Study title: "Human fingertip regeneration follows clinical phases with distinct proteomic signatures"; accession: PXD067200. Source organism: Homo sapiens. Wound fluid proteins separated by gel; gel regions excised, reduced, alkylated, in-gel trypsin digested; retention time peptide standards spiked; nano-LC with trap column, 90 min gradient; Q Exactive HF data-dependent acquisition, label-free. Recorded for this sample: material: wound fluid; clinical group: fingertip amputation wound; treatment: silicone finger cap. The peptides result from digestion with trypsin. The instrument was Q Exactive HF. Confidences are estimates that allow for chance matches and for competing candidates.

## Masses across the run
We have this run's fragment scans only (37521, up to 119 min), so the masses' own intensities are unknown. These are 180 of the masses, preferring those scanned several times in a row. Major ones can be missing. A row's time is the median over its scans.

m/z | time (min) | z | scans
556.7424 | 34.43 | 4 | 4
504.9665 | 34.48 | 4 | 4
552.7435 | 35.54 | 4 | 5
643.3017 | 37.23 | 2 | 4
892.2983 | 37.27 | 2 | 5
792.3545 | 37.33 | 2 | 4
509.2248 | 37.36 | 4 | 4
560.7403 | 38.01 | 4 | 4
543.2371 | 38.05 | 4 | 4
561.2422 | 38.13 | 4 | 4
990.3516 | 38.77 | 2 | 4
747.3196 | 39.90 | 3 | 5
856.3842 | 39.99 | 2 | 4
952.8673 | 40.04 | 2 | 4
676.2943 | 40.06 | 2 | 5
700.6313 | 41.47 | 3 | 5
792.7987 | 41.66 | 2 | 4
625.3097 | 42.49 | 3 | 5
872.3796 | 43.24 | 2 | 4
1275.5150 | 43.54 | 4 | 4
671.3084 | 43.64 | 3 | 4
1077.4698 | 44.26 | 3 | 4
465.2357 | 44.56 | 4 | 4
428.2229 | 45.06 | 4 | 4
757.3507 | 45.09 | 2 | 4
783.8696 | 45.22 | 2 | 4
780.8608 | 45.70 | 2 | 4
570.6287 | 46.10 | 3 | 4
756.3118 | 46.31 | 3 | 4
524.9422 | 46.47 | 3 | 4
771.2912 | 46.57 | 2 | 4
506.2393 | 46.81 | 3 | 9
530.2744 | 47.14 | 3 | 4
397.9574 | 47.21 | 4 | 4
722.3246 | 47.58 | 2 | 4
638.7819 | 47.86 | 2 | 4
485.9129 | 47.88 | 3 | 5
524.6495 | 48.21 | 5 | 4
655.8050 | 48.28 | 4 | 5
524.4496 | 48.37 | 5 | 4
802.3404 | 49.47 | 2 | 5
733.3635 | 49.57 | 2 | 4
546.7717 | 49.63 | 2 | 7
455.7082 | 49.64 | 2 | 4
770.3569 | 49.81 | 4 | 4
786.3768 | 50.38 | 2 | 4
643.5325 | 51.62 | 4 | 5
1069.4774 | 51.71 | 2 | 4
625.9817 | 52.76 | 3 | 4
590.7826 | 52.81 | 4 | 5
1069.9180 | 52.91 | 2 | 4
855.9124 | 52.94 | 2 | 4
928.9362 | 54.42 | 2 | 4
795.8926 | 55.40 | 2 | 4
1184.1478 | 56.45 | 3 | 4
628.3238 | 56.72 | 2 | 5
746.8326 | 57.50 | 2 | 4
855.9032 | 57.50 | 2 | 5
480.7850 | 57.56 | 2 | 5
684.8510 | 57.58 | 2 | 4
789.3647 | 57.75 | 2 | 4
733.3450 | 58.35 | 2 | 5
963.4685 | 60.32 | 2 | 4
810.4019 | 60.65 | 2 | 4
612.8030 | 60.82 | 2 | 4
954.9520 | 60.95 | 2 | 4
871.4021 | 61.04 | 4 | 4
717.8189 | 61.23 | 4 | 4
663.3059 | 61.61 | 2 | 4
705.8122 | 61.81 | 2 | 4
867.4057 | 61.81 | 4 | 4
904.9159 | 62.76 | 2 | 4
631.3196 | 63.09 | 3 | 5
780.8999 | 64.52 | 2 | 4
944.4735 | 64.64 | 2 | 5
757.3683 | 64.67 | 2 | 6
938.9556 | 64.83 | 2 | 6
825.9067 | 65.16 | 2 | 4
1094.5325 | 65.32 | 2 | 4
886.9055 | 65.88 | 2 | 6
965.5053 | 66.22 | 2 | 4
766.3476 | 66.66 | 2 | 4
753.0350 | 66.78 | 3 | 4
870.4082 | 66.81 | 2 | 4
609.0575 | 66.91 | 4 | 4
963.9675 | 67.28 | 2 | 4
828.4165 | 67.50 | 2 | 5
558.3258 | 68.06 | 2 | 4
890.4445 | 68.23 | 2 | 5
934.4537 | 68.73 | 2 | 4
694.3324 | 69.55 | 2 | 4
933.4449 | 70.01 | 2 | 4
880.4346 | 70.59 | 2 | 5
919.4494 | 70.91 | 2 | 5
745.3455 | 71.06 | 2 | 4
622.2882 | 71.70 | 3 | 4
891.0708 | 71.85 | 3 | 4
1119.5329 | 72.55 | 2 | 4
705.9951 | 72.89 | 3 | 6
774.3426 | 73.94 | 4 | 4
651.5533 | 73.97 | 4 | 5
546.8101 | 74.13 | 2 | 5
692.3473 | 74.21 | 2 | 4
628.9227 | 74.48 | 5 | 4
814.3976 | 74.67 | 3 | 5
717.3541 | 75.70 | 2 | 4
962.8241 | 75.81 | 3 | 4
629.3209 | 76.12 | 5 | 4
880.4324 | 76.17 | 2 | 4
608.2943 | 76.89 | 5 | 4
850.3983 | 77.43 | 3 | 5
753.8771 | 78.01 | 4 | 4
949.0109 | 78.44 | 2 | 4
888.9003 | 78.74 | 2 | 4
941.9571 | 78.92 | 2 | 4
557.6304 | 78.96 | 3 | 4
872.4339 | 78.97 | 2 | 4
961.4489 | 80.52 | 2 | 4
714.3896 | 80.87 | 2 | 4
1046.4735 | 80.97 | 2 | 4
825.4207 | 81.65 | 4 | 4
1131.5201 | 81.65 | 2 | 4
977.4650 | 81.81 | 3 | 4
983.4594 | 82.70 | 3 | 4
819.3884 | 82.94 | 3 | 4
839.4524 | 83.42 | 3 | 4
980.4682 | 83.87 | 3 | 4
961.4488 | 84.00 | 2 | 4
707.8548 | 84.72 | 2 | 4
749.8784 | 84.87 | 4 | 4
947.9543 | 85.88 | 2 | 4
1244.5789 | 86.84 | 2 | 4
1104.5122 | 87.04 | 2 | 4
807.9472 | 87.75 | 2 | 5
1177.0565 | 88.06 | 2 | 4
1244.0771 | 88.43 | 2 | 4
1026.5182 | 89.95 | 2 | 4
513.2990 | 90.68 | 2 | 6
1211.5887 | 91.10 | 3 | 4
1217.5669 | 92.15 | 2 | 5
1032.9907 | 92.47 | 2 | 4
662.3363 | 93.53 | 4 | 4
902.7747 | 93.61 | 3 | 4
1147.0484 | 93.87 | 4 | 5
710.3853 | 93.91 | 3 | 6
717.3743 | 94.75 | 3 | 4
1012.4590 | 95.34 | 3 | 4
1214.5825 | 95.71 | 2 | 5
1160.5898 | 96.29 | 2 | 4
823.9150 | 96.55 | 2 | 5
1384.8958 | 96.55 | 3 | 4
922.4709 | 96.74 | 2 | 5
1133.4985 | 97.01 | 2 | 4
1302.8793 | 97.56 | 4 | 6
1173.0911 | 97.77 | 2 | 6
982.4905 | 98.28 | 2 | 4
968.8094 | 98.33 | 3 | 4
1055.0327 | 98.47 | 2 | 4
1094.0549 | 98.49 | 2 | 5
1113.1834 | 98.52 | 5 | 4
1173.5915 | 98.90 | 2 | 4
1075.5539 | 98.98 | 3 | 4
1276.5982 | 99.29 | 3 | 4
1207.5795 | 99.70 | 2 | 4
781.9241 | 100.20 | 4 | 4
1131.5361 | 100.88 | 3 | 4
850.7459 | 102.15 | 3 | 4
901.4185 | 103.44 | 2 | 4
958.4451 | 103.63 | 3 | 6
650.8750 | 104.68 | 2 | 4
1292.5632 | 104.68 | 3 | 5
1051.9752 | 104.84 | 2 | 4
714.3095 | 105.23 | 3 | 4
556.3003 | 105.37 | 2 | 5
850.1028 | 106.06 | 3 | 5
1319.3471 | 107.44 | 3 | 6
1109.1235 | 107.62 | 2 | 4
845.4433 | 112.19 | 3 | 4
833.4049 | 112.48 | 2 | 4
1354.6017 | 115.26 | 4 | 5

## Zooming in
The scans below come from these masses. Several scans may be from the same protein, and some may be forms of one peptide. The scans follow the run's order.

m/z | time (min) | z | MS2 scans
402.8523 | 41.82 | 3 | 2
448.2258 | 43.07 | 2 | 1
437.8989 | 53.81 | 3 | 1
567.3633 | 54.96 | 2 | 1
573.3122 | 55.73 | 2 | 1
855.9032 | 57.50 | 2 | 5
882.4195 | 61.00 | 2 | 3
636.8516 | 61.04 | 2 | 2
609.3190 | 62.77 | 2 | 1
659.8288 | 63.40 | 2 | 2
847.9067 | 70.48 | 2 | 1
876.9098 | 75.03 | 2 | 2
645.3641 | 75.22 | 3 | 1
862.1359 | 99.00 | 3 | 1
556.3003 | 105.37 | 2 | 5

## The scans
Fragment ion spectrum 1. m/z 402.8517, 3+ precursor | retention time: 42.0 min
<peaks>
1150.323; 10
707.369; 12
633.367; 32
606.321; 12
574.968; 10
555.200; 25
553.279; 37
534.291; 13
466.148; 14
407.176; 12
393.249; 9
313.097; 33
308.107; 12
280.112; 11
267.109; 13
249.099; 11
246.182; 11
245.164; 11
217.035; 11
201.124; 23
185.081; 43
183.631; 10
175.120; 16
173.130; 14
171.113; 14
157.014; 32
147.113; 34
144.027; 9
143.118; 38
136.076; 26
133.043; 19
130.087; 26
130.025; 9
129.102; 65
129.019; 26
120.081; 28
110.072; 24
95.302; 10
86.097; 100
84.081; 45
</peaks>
Assignment: EHC(+57.02)GAVC(+57.02)FVK - very strong
Fragment matches: y1 = 147.113 | y2 = 246.182 | y3 = 393.249 | y4 = 553.279 | b2 = 267.109 | b5 = 555.200 | y1-H2O = 129.102 | y1-NH3 = 130.087 | b2-H2O = 249.099 | b4-H2O = 466.148 | int(VC(+57.02)F) = 407.176 | Imm-K-NH3 = 84.081 | Imm-H = 110.072 | Imm-F = 120.081 | Imm-C(cam) = 133.043

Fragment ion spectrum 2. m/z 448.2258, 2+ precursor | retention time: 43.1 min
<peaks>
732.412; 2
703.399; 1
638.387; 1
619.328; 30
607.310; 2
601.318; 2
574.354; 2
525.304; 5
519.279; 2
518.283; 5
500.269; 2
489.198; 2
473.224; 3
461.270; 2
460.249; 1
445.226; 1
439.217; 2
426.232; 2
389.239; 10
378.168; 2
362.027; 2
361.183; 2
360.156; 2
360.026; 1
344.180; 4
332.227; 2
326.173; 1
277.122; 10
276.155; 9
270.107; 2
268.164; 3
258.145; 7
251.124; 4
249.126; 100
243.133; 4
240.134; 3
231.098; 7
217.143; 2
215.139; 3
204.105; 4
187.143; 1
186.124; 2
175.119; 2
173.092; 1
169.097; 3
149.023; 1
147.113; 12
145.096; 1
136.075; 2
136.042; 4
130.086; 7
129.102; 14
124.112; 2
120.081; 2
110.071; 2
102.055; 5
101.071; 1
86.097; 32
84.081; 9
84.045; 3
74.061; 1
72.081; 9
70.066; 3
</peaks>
Assignment: M(+31.99)LTELEK - strong
Fragment matches: y1 = 147.113 | y2 = 276.155 | y3 = 389.239 | y4 = 518.283 | y5 = 619.328 | y6 = 732.412 | b2 = 277.122 | b3 = 378.168 | y1-H2O = 129.102 | y1-NH3 = 130.086 | y2-H2O = 258.145 | y4-H2O = 500.269 | y5-H2O = 601.318 | b3-H2O = 360.156 | b4-H2O = 489.198 | a1 = 136.042 | a2 = 249.126 | precursor-H2O++ = 439.217 | int(LT-CO) = 187.143 | int(LT) = 215.139 | int(TE) = 231.098 | int(EL) = 243.133 | int(LTE-H2O) = 326.173 | int(LTE) = 344.180 | int(TELE) = 473.224 | Imm-T = 74.061 | Imm-E-H2O = 84.045 | Imm-K-NH3 = 84.081 | Imm-L/I = 86.097 | Imm-E = 102.055

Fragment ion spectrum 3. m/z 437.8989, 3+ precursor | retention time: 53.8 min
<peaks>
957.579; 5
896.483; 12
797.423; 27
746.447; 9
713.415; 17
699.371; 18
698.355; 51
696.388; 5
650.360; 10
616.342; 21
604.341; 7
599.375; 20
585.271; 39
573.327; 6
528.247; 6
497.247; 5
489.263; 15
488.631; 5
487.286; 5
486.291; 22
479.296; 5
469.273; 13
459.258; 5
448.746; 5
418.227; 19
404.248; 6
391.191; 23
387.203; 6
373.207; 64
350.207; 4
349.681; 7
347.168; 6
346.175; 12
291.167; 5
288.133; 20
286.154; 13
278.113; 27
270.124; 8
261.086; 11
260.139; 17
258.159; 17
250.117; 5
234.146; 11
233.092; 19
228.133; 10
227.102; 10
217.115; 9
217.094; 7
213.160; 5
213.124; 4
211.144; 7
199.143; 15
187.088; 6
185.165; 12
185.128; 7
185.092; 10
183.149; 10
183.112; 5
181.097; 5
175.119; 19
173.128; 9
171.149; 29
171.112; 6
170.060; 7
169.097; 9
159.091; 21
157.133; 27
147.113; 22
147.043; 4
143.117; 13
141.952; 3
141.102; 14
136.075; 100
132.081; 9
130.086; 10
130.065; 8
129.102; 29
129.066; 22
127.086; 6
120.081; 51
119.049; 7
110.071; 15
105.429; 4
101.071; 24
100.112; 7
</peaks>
Assignment: GATWVVLGHSER - very strong
Fragment matches: y1 = 175.119 | y3 = 391.191 | y4 = 528.247 | y5 = 585.271 | y6 = 698.355 | y6++ = 349.681 | y7 = 797.423 | y8 = 896.483 | y8++ = 448.746 | b2 = 129.066 | y2-H2O = 286.154 | b5-H2O = 497.247 | a2 = 101.071 | int(TWV) = 387.203 | Imm-H = 110.071 | Imm-W = 159.091

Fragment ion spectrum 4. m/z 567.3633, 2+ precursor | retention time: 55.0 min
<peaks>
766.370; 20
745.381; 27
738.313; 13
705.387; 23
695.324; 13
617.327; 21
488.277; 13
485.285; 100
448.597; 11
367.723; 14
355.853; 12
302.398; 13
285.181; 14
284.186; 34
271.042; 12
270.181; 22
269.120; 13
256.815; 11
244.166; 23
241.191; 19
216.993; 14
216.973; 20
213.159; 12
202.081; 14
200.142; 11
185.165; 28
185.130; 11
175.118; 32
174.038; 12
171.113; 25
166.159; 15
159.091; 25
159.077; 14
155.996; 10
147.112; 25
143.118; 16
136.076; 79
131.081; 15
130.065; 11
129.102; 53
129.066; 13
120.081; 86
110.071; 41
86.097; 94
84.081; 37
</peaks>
Assignment: unknown

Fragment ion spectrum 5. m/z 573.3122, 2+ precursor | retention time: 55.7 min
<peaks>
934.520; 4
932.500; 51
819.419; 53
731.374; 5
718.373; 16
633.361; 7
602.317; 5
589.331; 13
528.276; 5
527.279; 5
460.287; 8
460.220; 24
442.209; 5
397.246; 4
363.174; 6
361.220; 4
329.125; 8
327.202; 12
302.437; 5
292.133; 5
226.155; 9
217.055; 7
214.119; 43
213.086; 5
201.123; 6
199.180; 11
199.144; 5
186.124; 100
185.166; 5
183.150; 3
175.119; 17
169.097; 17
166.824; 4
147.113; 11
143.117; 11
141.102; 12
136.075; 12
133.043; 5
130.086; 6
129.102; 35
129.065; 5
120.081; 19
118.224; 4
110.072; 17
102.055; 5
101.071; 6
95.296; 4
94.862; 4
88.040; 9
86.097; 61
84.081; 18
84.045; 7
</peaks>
Assignment: NVLTEESVVR - very strong
Fragment matches: y1 = 175.119 | y4 = 460.287 | y5 = 589.331 | y6 = 718.373 | y7 = 819.419 | y8 = 932.500 | b2 = 214.119 | b3 = 327.202 | a2 = 186.124 | int(VV) = 199.144 | Imm-E-H2O = 84.045 | Imm-L/I = 86.097 | Imm-E = 102.055

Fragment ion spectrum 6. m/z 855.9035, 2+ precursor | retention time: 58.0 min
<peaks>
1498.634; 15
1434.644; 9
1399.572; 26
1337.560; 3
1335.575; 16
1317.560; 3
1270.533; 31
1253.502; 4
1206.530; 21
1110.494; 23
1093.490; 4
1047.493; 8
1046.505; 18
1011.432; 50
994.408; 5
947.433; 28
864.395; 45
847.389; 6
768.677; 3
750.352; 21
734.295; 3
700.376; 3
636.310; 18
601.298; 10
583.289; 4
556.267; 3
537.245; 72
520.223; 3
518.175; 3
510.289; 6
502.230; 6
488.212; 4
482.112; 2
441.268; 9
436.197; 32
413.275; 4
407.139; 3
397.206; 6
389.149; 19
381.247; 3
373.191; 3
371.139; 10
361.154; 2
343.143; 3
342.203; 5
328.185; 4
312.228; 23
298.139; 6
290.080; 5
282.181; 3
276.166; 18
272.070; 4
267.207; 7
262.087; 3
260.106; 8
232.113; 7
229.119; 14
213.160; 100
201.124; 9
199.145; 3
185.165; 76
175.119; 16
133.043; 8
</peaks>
Assignment: LVVEC(+57.02)VM(+15.99)NNVTC(+57.02)TR - very strong
Fragment matches: y1 = 175.119 | y2 = 276.166 | y3 = 436.197 | y4 = 537.245 | y5 = 636.310 | y6 = 750.352 | y7 = 864.395 | y8 = 1011.432 | y9 = 1110.494 | y10 = 1270.533 | y11 = 1399.572 | y12 = 1498.634 | b2 = 213.160 | b3 = 312.228 | b4 = 441.268 | b5 = 601.298 | b6 = 700.376 | b7 = 847.389 | y4-NH3 = 520.223 | y8-CH4SO = 947.433 | y8-NH3 = 994.408 | y9-CH4SO = 1046.505 | y9-NH3 = 1093.490 | y10-CH4SO = 1206.530 | y10-NH3 = 1253.502 | y11-CH4SO = 1335.575 | y12-CH4SO = 1434.644 | b5-H2O = 583.289 | a2 = 185.165 | a4 = 413.275 | int(VV) = 199.145 | int(VT) = 201.124 | int(VE) = 229.119 | int(C(+57.02)V-CO) = 232.113 | int(C(+57.02)V) = 260.106 | int(M(+15.99)N) = 262.087 | int(EC(+57.02)-H2O) = 272.070 | int(EC(+57.02)) = 290.080 | int(VVE) = 328.185 | int(VM(+15.99)N) = 361.154 | int(VEC(+57.02)-H2O) = 371.139 | int(VEC(+57.02)) = 389.149 | int(C(+57.02)VM(+15.99)) = 407.139 | Imm-C(cam) = 133.043

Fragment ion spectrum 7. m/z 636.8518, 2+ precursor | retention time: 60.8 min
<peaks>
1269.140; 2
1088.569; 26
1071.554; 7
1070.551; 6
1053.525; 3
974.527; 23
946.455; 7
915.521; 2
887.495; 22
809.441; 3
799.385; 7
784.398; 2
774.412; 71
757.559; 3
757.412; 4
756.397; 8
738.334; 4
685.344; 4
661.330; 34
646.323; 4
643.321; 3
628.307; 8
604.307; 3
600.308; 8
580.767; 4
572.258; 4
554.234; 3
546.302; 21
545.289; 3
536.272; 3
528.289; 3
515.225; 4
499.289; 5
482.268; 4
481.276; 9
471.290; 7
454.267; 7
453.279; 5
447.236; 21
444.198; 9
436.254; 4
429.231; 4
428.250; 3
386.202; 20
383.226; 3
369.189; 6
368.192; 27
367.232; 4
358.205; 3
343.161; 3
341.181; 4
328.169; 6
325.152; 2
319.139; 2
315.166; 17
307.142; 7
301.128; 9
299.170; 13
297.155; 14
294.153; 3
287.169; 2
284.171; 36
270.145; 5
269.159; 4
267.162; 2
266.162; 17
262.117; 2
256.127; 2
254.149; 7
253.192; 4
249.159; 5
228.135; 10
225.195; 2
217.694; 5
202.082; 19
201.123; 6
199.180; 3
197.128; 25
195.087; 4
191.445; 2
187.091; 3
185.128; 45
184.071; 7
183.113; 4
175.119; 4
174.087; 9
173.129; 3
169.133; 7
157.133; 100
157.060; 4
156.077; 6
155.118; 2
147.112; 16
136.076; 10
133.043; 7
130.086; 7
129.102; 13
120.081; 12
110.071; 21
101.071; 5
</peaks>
Assignment: ALNSIIDVYHK - very strong
Fragment matches: y1 = 147.112 | y2 = 284.171 | y3 = 447.236 | y4 = 546.302 | y5 = 661.330 | y6 = 774.412 | y7 = 887.495 | y8 = 974.527 | y9 = 1088.569 | b2 = 185.128 | b3 = 299.170 | b4 = 386.202 | b5 = 499.289 | y1-H2O = 129.102 | y1-NH3 = 130.086 | y2-H2O = 266.162 | y4-H2O = 528.289 | y5-H2O = 643.321 | y6-H2O = 756.397 | y9-H2O = 1070.551 | y9-NH3++ = 536.272 | b4-H2O = 368.192 | b5-H2O = 481.276 | b8-NH3 = 809.441 | a2 = 157.133 | a4 = 358.205 | a5 = 471.290 | int(SI-CO) = 173.129 | int(NS-CO) = 174.087 | int(SI-H2O) = 183.113 | int(NS-H2O) = 184.071 | int(SI) = 201.123 | int(NS) = 202.082 | int(LN) = 228.135 | int(LNS-H2O) = 297.155 | int(YH) = 301.128 | int(LNS) = 315.166 | int(LNSI) = 428.250 | int(SIID) = 429.231 | int(DVYH) = 515.225 | Imm-H = 110.071 | Imm-Y = 136.076 | y9-H2O isotope = 1071.554

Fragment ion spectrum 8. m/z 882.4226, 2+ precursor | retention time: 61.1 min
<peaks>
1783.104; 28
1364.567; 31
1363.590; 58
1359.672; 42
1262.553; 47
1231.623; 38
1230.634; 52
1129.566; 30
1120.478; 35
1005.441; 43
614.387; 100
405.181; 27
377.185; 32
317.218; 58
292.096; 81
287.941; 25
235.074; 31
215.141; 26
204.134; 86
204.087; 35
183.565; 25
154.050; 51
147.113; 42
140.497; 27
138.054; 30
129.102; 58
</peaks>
Assignment: SM(+15.99)GLETEEQEPSIIGK - very strong
Fragment matches: y1 = 147.113 | y2 = 204.134 | y3 = 317.218 | y6 = 614.387 | y10 = 1129.566 | y12 = 1359.672 | b2 = 235.074 | b3 = 292.096 | b4 = 405.181 | y1-H2O = 129.102 | a4 = 377.185

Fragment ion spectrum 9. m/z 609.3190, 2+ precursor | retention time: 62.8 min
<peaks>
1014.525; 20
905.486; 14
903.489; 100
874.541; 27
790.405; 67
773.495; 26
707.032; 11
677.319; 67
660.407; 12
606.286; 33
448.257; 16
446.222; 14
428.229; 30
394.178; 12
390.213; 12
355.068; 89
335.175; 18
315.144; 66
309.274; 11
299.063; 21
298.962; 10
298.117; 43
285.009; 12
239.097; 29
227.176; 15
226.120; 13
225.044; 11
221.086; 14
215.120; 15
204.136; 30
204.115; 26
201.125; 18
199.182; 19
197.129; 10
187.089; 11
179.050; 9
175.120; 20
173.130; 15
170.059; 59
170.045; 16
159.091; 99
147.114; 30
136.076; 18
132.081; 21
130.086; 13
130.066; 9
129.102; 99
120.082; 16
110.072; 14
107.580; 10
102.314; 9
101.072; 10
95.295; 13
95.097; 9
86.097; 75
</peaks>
Assignment: WQLLASEGSAR - very strong
Fragment matches: y1 = 175.120 | y4 = 390.213 | y6 = 606.286 | y7 = 677.319 | y8 = 790.405 | y9 = 903.489 | b2 = 315.144 | b3 = 428.229 | y10-NH3 = 1014.525 | b2-NH3 = 298.117 | int(LL-CO) = 199.182 | int(LL) = 227.176 | Imm-L/I = 86.097 | Imm-Q = 101.072 | Imm-W = 159.091

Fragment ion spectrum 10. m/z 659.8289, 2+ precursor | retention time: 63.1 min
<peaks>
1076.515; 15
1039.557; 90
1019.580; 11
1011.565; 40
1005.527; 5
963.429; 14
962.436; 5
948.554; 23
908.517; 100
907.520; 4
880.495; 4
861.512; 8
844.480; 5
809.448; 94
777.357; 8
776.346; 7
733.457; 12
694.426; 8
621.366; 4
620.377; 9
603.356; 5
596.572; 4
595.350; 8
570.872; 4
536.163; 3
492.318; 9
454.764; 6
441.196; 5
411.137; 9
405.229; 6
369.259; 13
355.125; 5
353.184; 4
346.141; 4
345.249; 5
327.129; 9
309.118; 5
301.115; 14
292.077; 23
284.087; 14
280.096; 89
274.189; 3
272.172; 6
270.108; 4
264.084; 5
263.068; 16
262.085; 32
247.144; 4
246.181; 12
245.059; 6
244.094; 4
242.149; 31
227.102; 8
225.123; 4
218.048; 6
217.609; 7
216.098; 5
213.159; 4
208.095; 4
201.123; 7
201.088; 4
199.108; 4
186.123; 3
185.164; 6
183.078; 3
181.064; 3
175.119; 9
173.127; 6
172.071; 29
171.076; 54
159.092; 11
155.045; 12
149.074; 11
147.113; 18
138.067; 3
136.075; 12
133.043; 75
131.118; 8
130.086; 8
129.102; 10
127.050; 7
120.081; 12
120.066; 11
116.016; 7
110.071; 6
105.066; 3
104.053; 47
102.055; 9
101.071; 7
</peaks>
Assignment: not identified

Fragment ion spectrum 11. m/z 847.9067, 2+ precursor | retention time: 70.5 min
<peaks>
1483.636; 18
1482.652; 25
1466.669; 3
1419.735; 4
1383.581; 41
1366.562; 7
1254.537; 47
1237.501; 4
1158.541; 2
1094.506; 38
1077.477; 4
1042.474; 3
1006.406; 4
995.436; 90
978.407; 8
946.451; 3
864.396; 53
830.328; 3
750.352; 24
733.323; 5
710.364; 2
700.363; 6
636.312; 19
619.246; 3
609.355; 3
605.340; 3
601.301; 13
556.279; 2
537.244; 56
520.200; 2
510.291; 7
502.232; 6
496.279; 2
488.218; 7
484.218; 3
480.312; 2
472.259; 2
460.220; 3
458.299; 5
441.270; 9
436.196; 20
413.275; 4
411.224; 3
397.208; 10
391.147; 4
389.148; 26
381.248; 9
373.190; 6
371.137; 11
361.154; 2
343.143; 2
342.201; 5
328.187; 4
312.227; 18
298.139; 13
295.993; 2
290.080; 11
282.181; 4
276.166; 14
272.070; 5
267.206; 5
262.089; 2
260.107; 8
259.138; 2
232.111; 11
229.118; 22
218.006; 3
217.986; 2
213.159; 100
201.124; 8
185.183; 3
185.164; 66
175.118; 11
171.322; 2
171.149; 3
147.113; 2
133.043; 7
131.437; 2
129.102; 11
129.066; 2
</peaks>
Relative to scan 6, this peptide measures about 15.99 Da lighter. Shared peaks include scan 6's b6, y1, y2, y3, y4, y5, y6 and y7. Shifted by that mass: scan 6's y8 to 995.436, y9 to 1094.506, y10 to 1254.537, y11 to 1383.581, y12 to 1482.652.
Assignment: LVVEC(+57.02)VMNNVTC(+57.02)TR - very strong
Fragment matches: y1 = 175.118 | y2 = 276.166 | y3 = 436.196 | y4 = 537.244 | y5 = 636.312 | y6 = 750.352 | y7 = 864.396 | y8 = 995.436 | y9 = 1094.506 | y10 = 1254.537 | y11 = 1383.581 | y12 = 1482.652 | b2 = 213.159 | b3 = 312.227 | b4 = 441.270 | b5 = 601.301 | b6 = 700.363 | y2-NH3 = 259.138 | y6-NH3 = 733.323 | y8-NH3 = 978.407 | y9-NH3 = 1077.477 | y10-NH3 = 1237.501 | y11-NH3 = 1366.562 | b9-NH3 = 1042.474 | a2 = 185.164 | a4 = 413.275 | int(VT) = 201.124 | int(VE) = 229.118 | int(C(+57.02)V-CO) = 232.111 | int(C(+57.02)V) = 260.107 | int(EC(+57.02)-H2O) = 272.070 | int(EC(+57.02)) = 290.080 | int(VVE) = 328.187 | int(VTC(+57.02)-H2O) = 343.143 | int(VTC(+57.02)) = 361.154 | int(VEC(+57.02)-H2O) = 371.137 | int(VEC(+57.02)) = 389.148 | int(C(+57.02)VM) = 391.147 | int(VVEC(+57.02)) = 488.218 | Imm-C(cam) = 133.043

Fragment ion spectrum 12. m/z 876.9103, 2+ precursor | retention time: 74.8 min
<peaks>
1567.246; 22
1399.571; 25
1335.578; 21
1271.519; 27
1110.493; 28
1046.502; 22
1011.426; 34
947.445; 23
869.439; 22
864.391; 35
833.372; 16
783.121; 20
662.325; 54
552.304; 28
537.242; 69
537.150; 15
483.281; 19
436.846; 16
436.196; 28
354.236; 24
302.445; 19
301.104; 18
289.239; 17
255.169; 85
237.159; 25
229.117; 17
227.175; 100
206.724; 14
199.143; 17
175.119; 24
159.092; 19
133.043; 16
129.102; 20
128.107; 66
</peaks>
Relative to scan 6, the neutral mass is about 42.01 Da heavier. Shared peaks include scan 6's y1, y3, y4, y7, y8, y9 and y11. Moved by the same mass: that scan's b2 to 255.169, b3 to 354.236, b4 to 483.281.
Assignment: (+42.01)-LVVEC(+57.02)VM(+15.99)NNVTC(+57.02)TR - strong
Fragment matches: y1 = 175.119 | y3 = 436.196 | y4 = 537.242 | y7 = 864.391 | y8 = 1011.426 | y9 = 1110.493 | y11 = 1399.571 | b2 = 255.169 | b3 = 354.236 | b4 = 483.281 | y9-CH4SO = 1046.502 | y11-CH4SO = 1335.578 | b2-H2O = 237.159 | a1 = 128.107 | a2 = 227.175 | int(VV) = 199.143 | int(VE) = 229.117 | Imm-C(cam) = 133.043

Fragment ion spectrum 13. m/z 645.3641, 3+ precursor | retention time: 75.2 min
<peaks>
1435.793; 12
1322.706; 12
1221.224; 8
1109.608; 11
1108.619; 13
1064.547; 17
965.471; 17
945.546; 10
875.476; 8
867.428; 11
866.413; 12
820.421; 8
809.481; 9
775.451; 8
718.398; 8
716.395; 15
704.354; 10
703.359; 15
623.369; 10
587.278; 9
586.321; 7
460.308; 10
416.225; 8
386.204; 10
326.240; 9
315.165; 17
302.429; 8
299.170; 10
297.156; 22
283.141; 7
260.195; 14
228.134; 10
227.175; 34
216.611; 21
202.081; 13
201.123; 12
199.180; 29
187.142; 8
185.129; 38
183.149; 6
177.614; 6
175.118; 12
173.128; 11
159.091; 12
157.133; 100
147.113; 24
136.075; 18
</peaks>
Assignment: ALNSIIDVYHK(+57.02)YSLIK - very weak; ALNSIIDVYH(+57.02)KYSLIK - very weak
These differ only in where the modification sits.
Fragment matches, taking the likeliest candidate: y1 = 147.113 | y2 = 260.195 | y3++ = 187.142 | y4 = 460.308 | y5 = 623.369 | y7 = 945.546 | y8 = 1108.619 | y10 = 1322.706 | y11 = 1435.793 | y11++ = 718.398 | y14++ = 875.476 | b2 = 185.129 | b3 = 299.170 | b4 = 386.204 | a2 = 157.133 | int(SI-CO) = 173.128 | int(II-CO) = 199.180 | int(SI) = 201.123 | int(NS) = 202.081 | int(II) = 227.175 | int(LN) = 228.134 | int(LNS-H2O) = 297.156 | int(LNS) = 315.165 | Imm-Y = 136.075

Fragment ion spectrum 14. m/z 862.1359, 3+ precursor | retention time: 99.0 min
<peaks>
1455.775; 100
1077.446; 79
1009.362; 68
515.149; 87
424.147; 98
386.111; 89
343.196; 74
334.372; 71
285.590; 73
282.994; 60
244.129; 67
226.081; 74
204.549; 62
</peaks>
Assignment: DKVFYSFLKPWLGDGLLLSAGEK with an M+1 precursor - weak
Fragment matches: y14 = 1455.775 | b2 = 244.129 | b3 = 343.196

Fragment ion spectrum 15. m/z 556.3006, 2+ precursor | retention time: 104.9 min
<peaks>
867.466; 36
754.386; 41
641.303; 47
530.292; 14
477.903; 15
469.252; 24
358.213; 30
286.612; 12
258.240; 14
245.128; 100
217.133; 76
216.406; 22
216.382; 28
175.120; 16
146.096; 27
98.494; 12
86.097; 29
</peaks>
Assignment: IMITASHNPK - weak
Fragment matches: y8 = 867.466 | b2 = 245.128 | b3 = 358.213 | b5 = 530.292 | b7 = 754.386 | a2 = 217.133 | Imm-L/I = 86.097

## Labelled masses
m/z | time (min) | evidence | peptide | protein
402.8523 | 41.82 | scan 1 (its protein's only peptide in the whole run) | EHC(+57.02)GAVC(+57.02)FVK | WAS (rests on one peptide)
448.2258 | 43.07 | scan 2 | M(+31.99)LTELEK | S100A8
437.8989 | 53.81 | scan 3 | GATWVVLGHSER | TPI1
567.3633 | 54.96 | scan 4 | not assigned | -
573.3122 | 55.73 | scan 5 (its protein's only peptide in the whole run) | NVLTEESVVR | C5AR1 (rests on one peptide)
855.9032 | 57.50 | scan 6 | LVVEC(+57.02)VM(+15.99)NNVTC(+57.02)TR | FABP5
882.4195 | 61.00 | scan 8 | SM(+15.99)GLETEEQEPSIIGK | TGM3
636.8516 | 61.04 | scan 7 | ALNSIIDVYHK | S100A8
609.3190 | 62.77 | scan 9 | WQLLASEGSAR | CYP4F3
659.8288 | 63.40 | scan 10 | not assigned | -
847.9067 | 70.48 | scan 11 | LVVEC(+57.02)VMNNVTC(+57.02)TR | FABP5
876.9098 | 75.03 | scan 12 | (+42.01)-LVVEC(+57.02)VM(+15.99)NNVTC(+57.02)TR | FABP5
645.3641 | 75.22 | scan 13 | ALNSIIDVYHK(+57.02)YSLIK (only a guess) | S100A8, if the peptide is right
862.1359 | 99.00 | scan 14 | DKVFYSFLKPWLGDGLLLSAGEK with an M+1 precursor (only a guess) | CYP4F3, if the peptide is right
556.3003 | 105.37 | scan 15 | IMITASHNPK (uncertain) | PGM2, if the peptide is right

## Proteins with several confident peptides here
- Scans 2 and 7: 2 peptides of Protein S100-A8 (S100A8, P05109). These scans cover residues 1-18 of its 93 residues. Scan 13 may belong here too.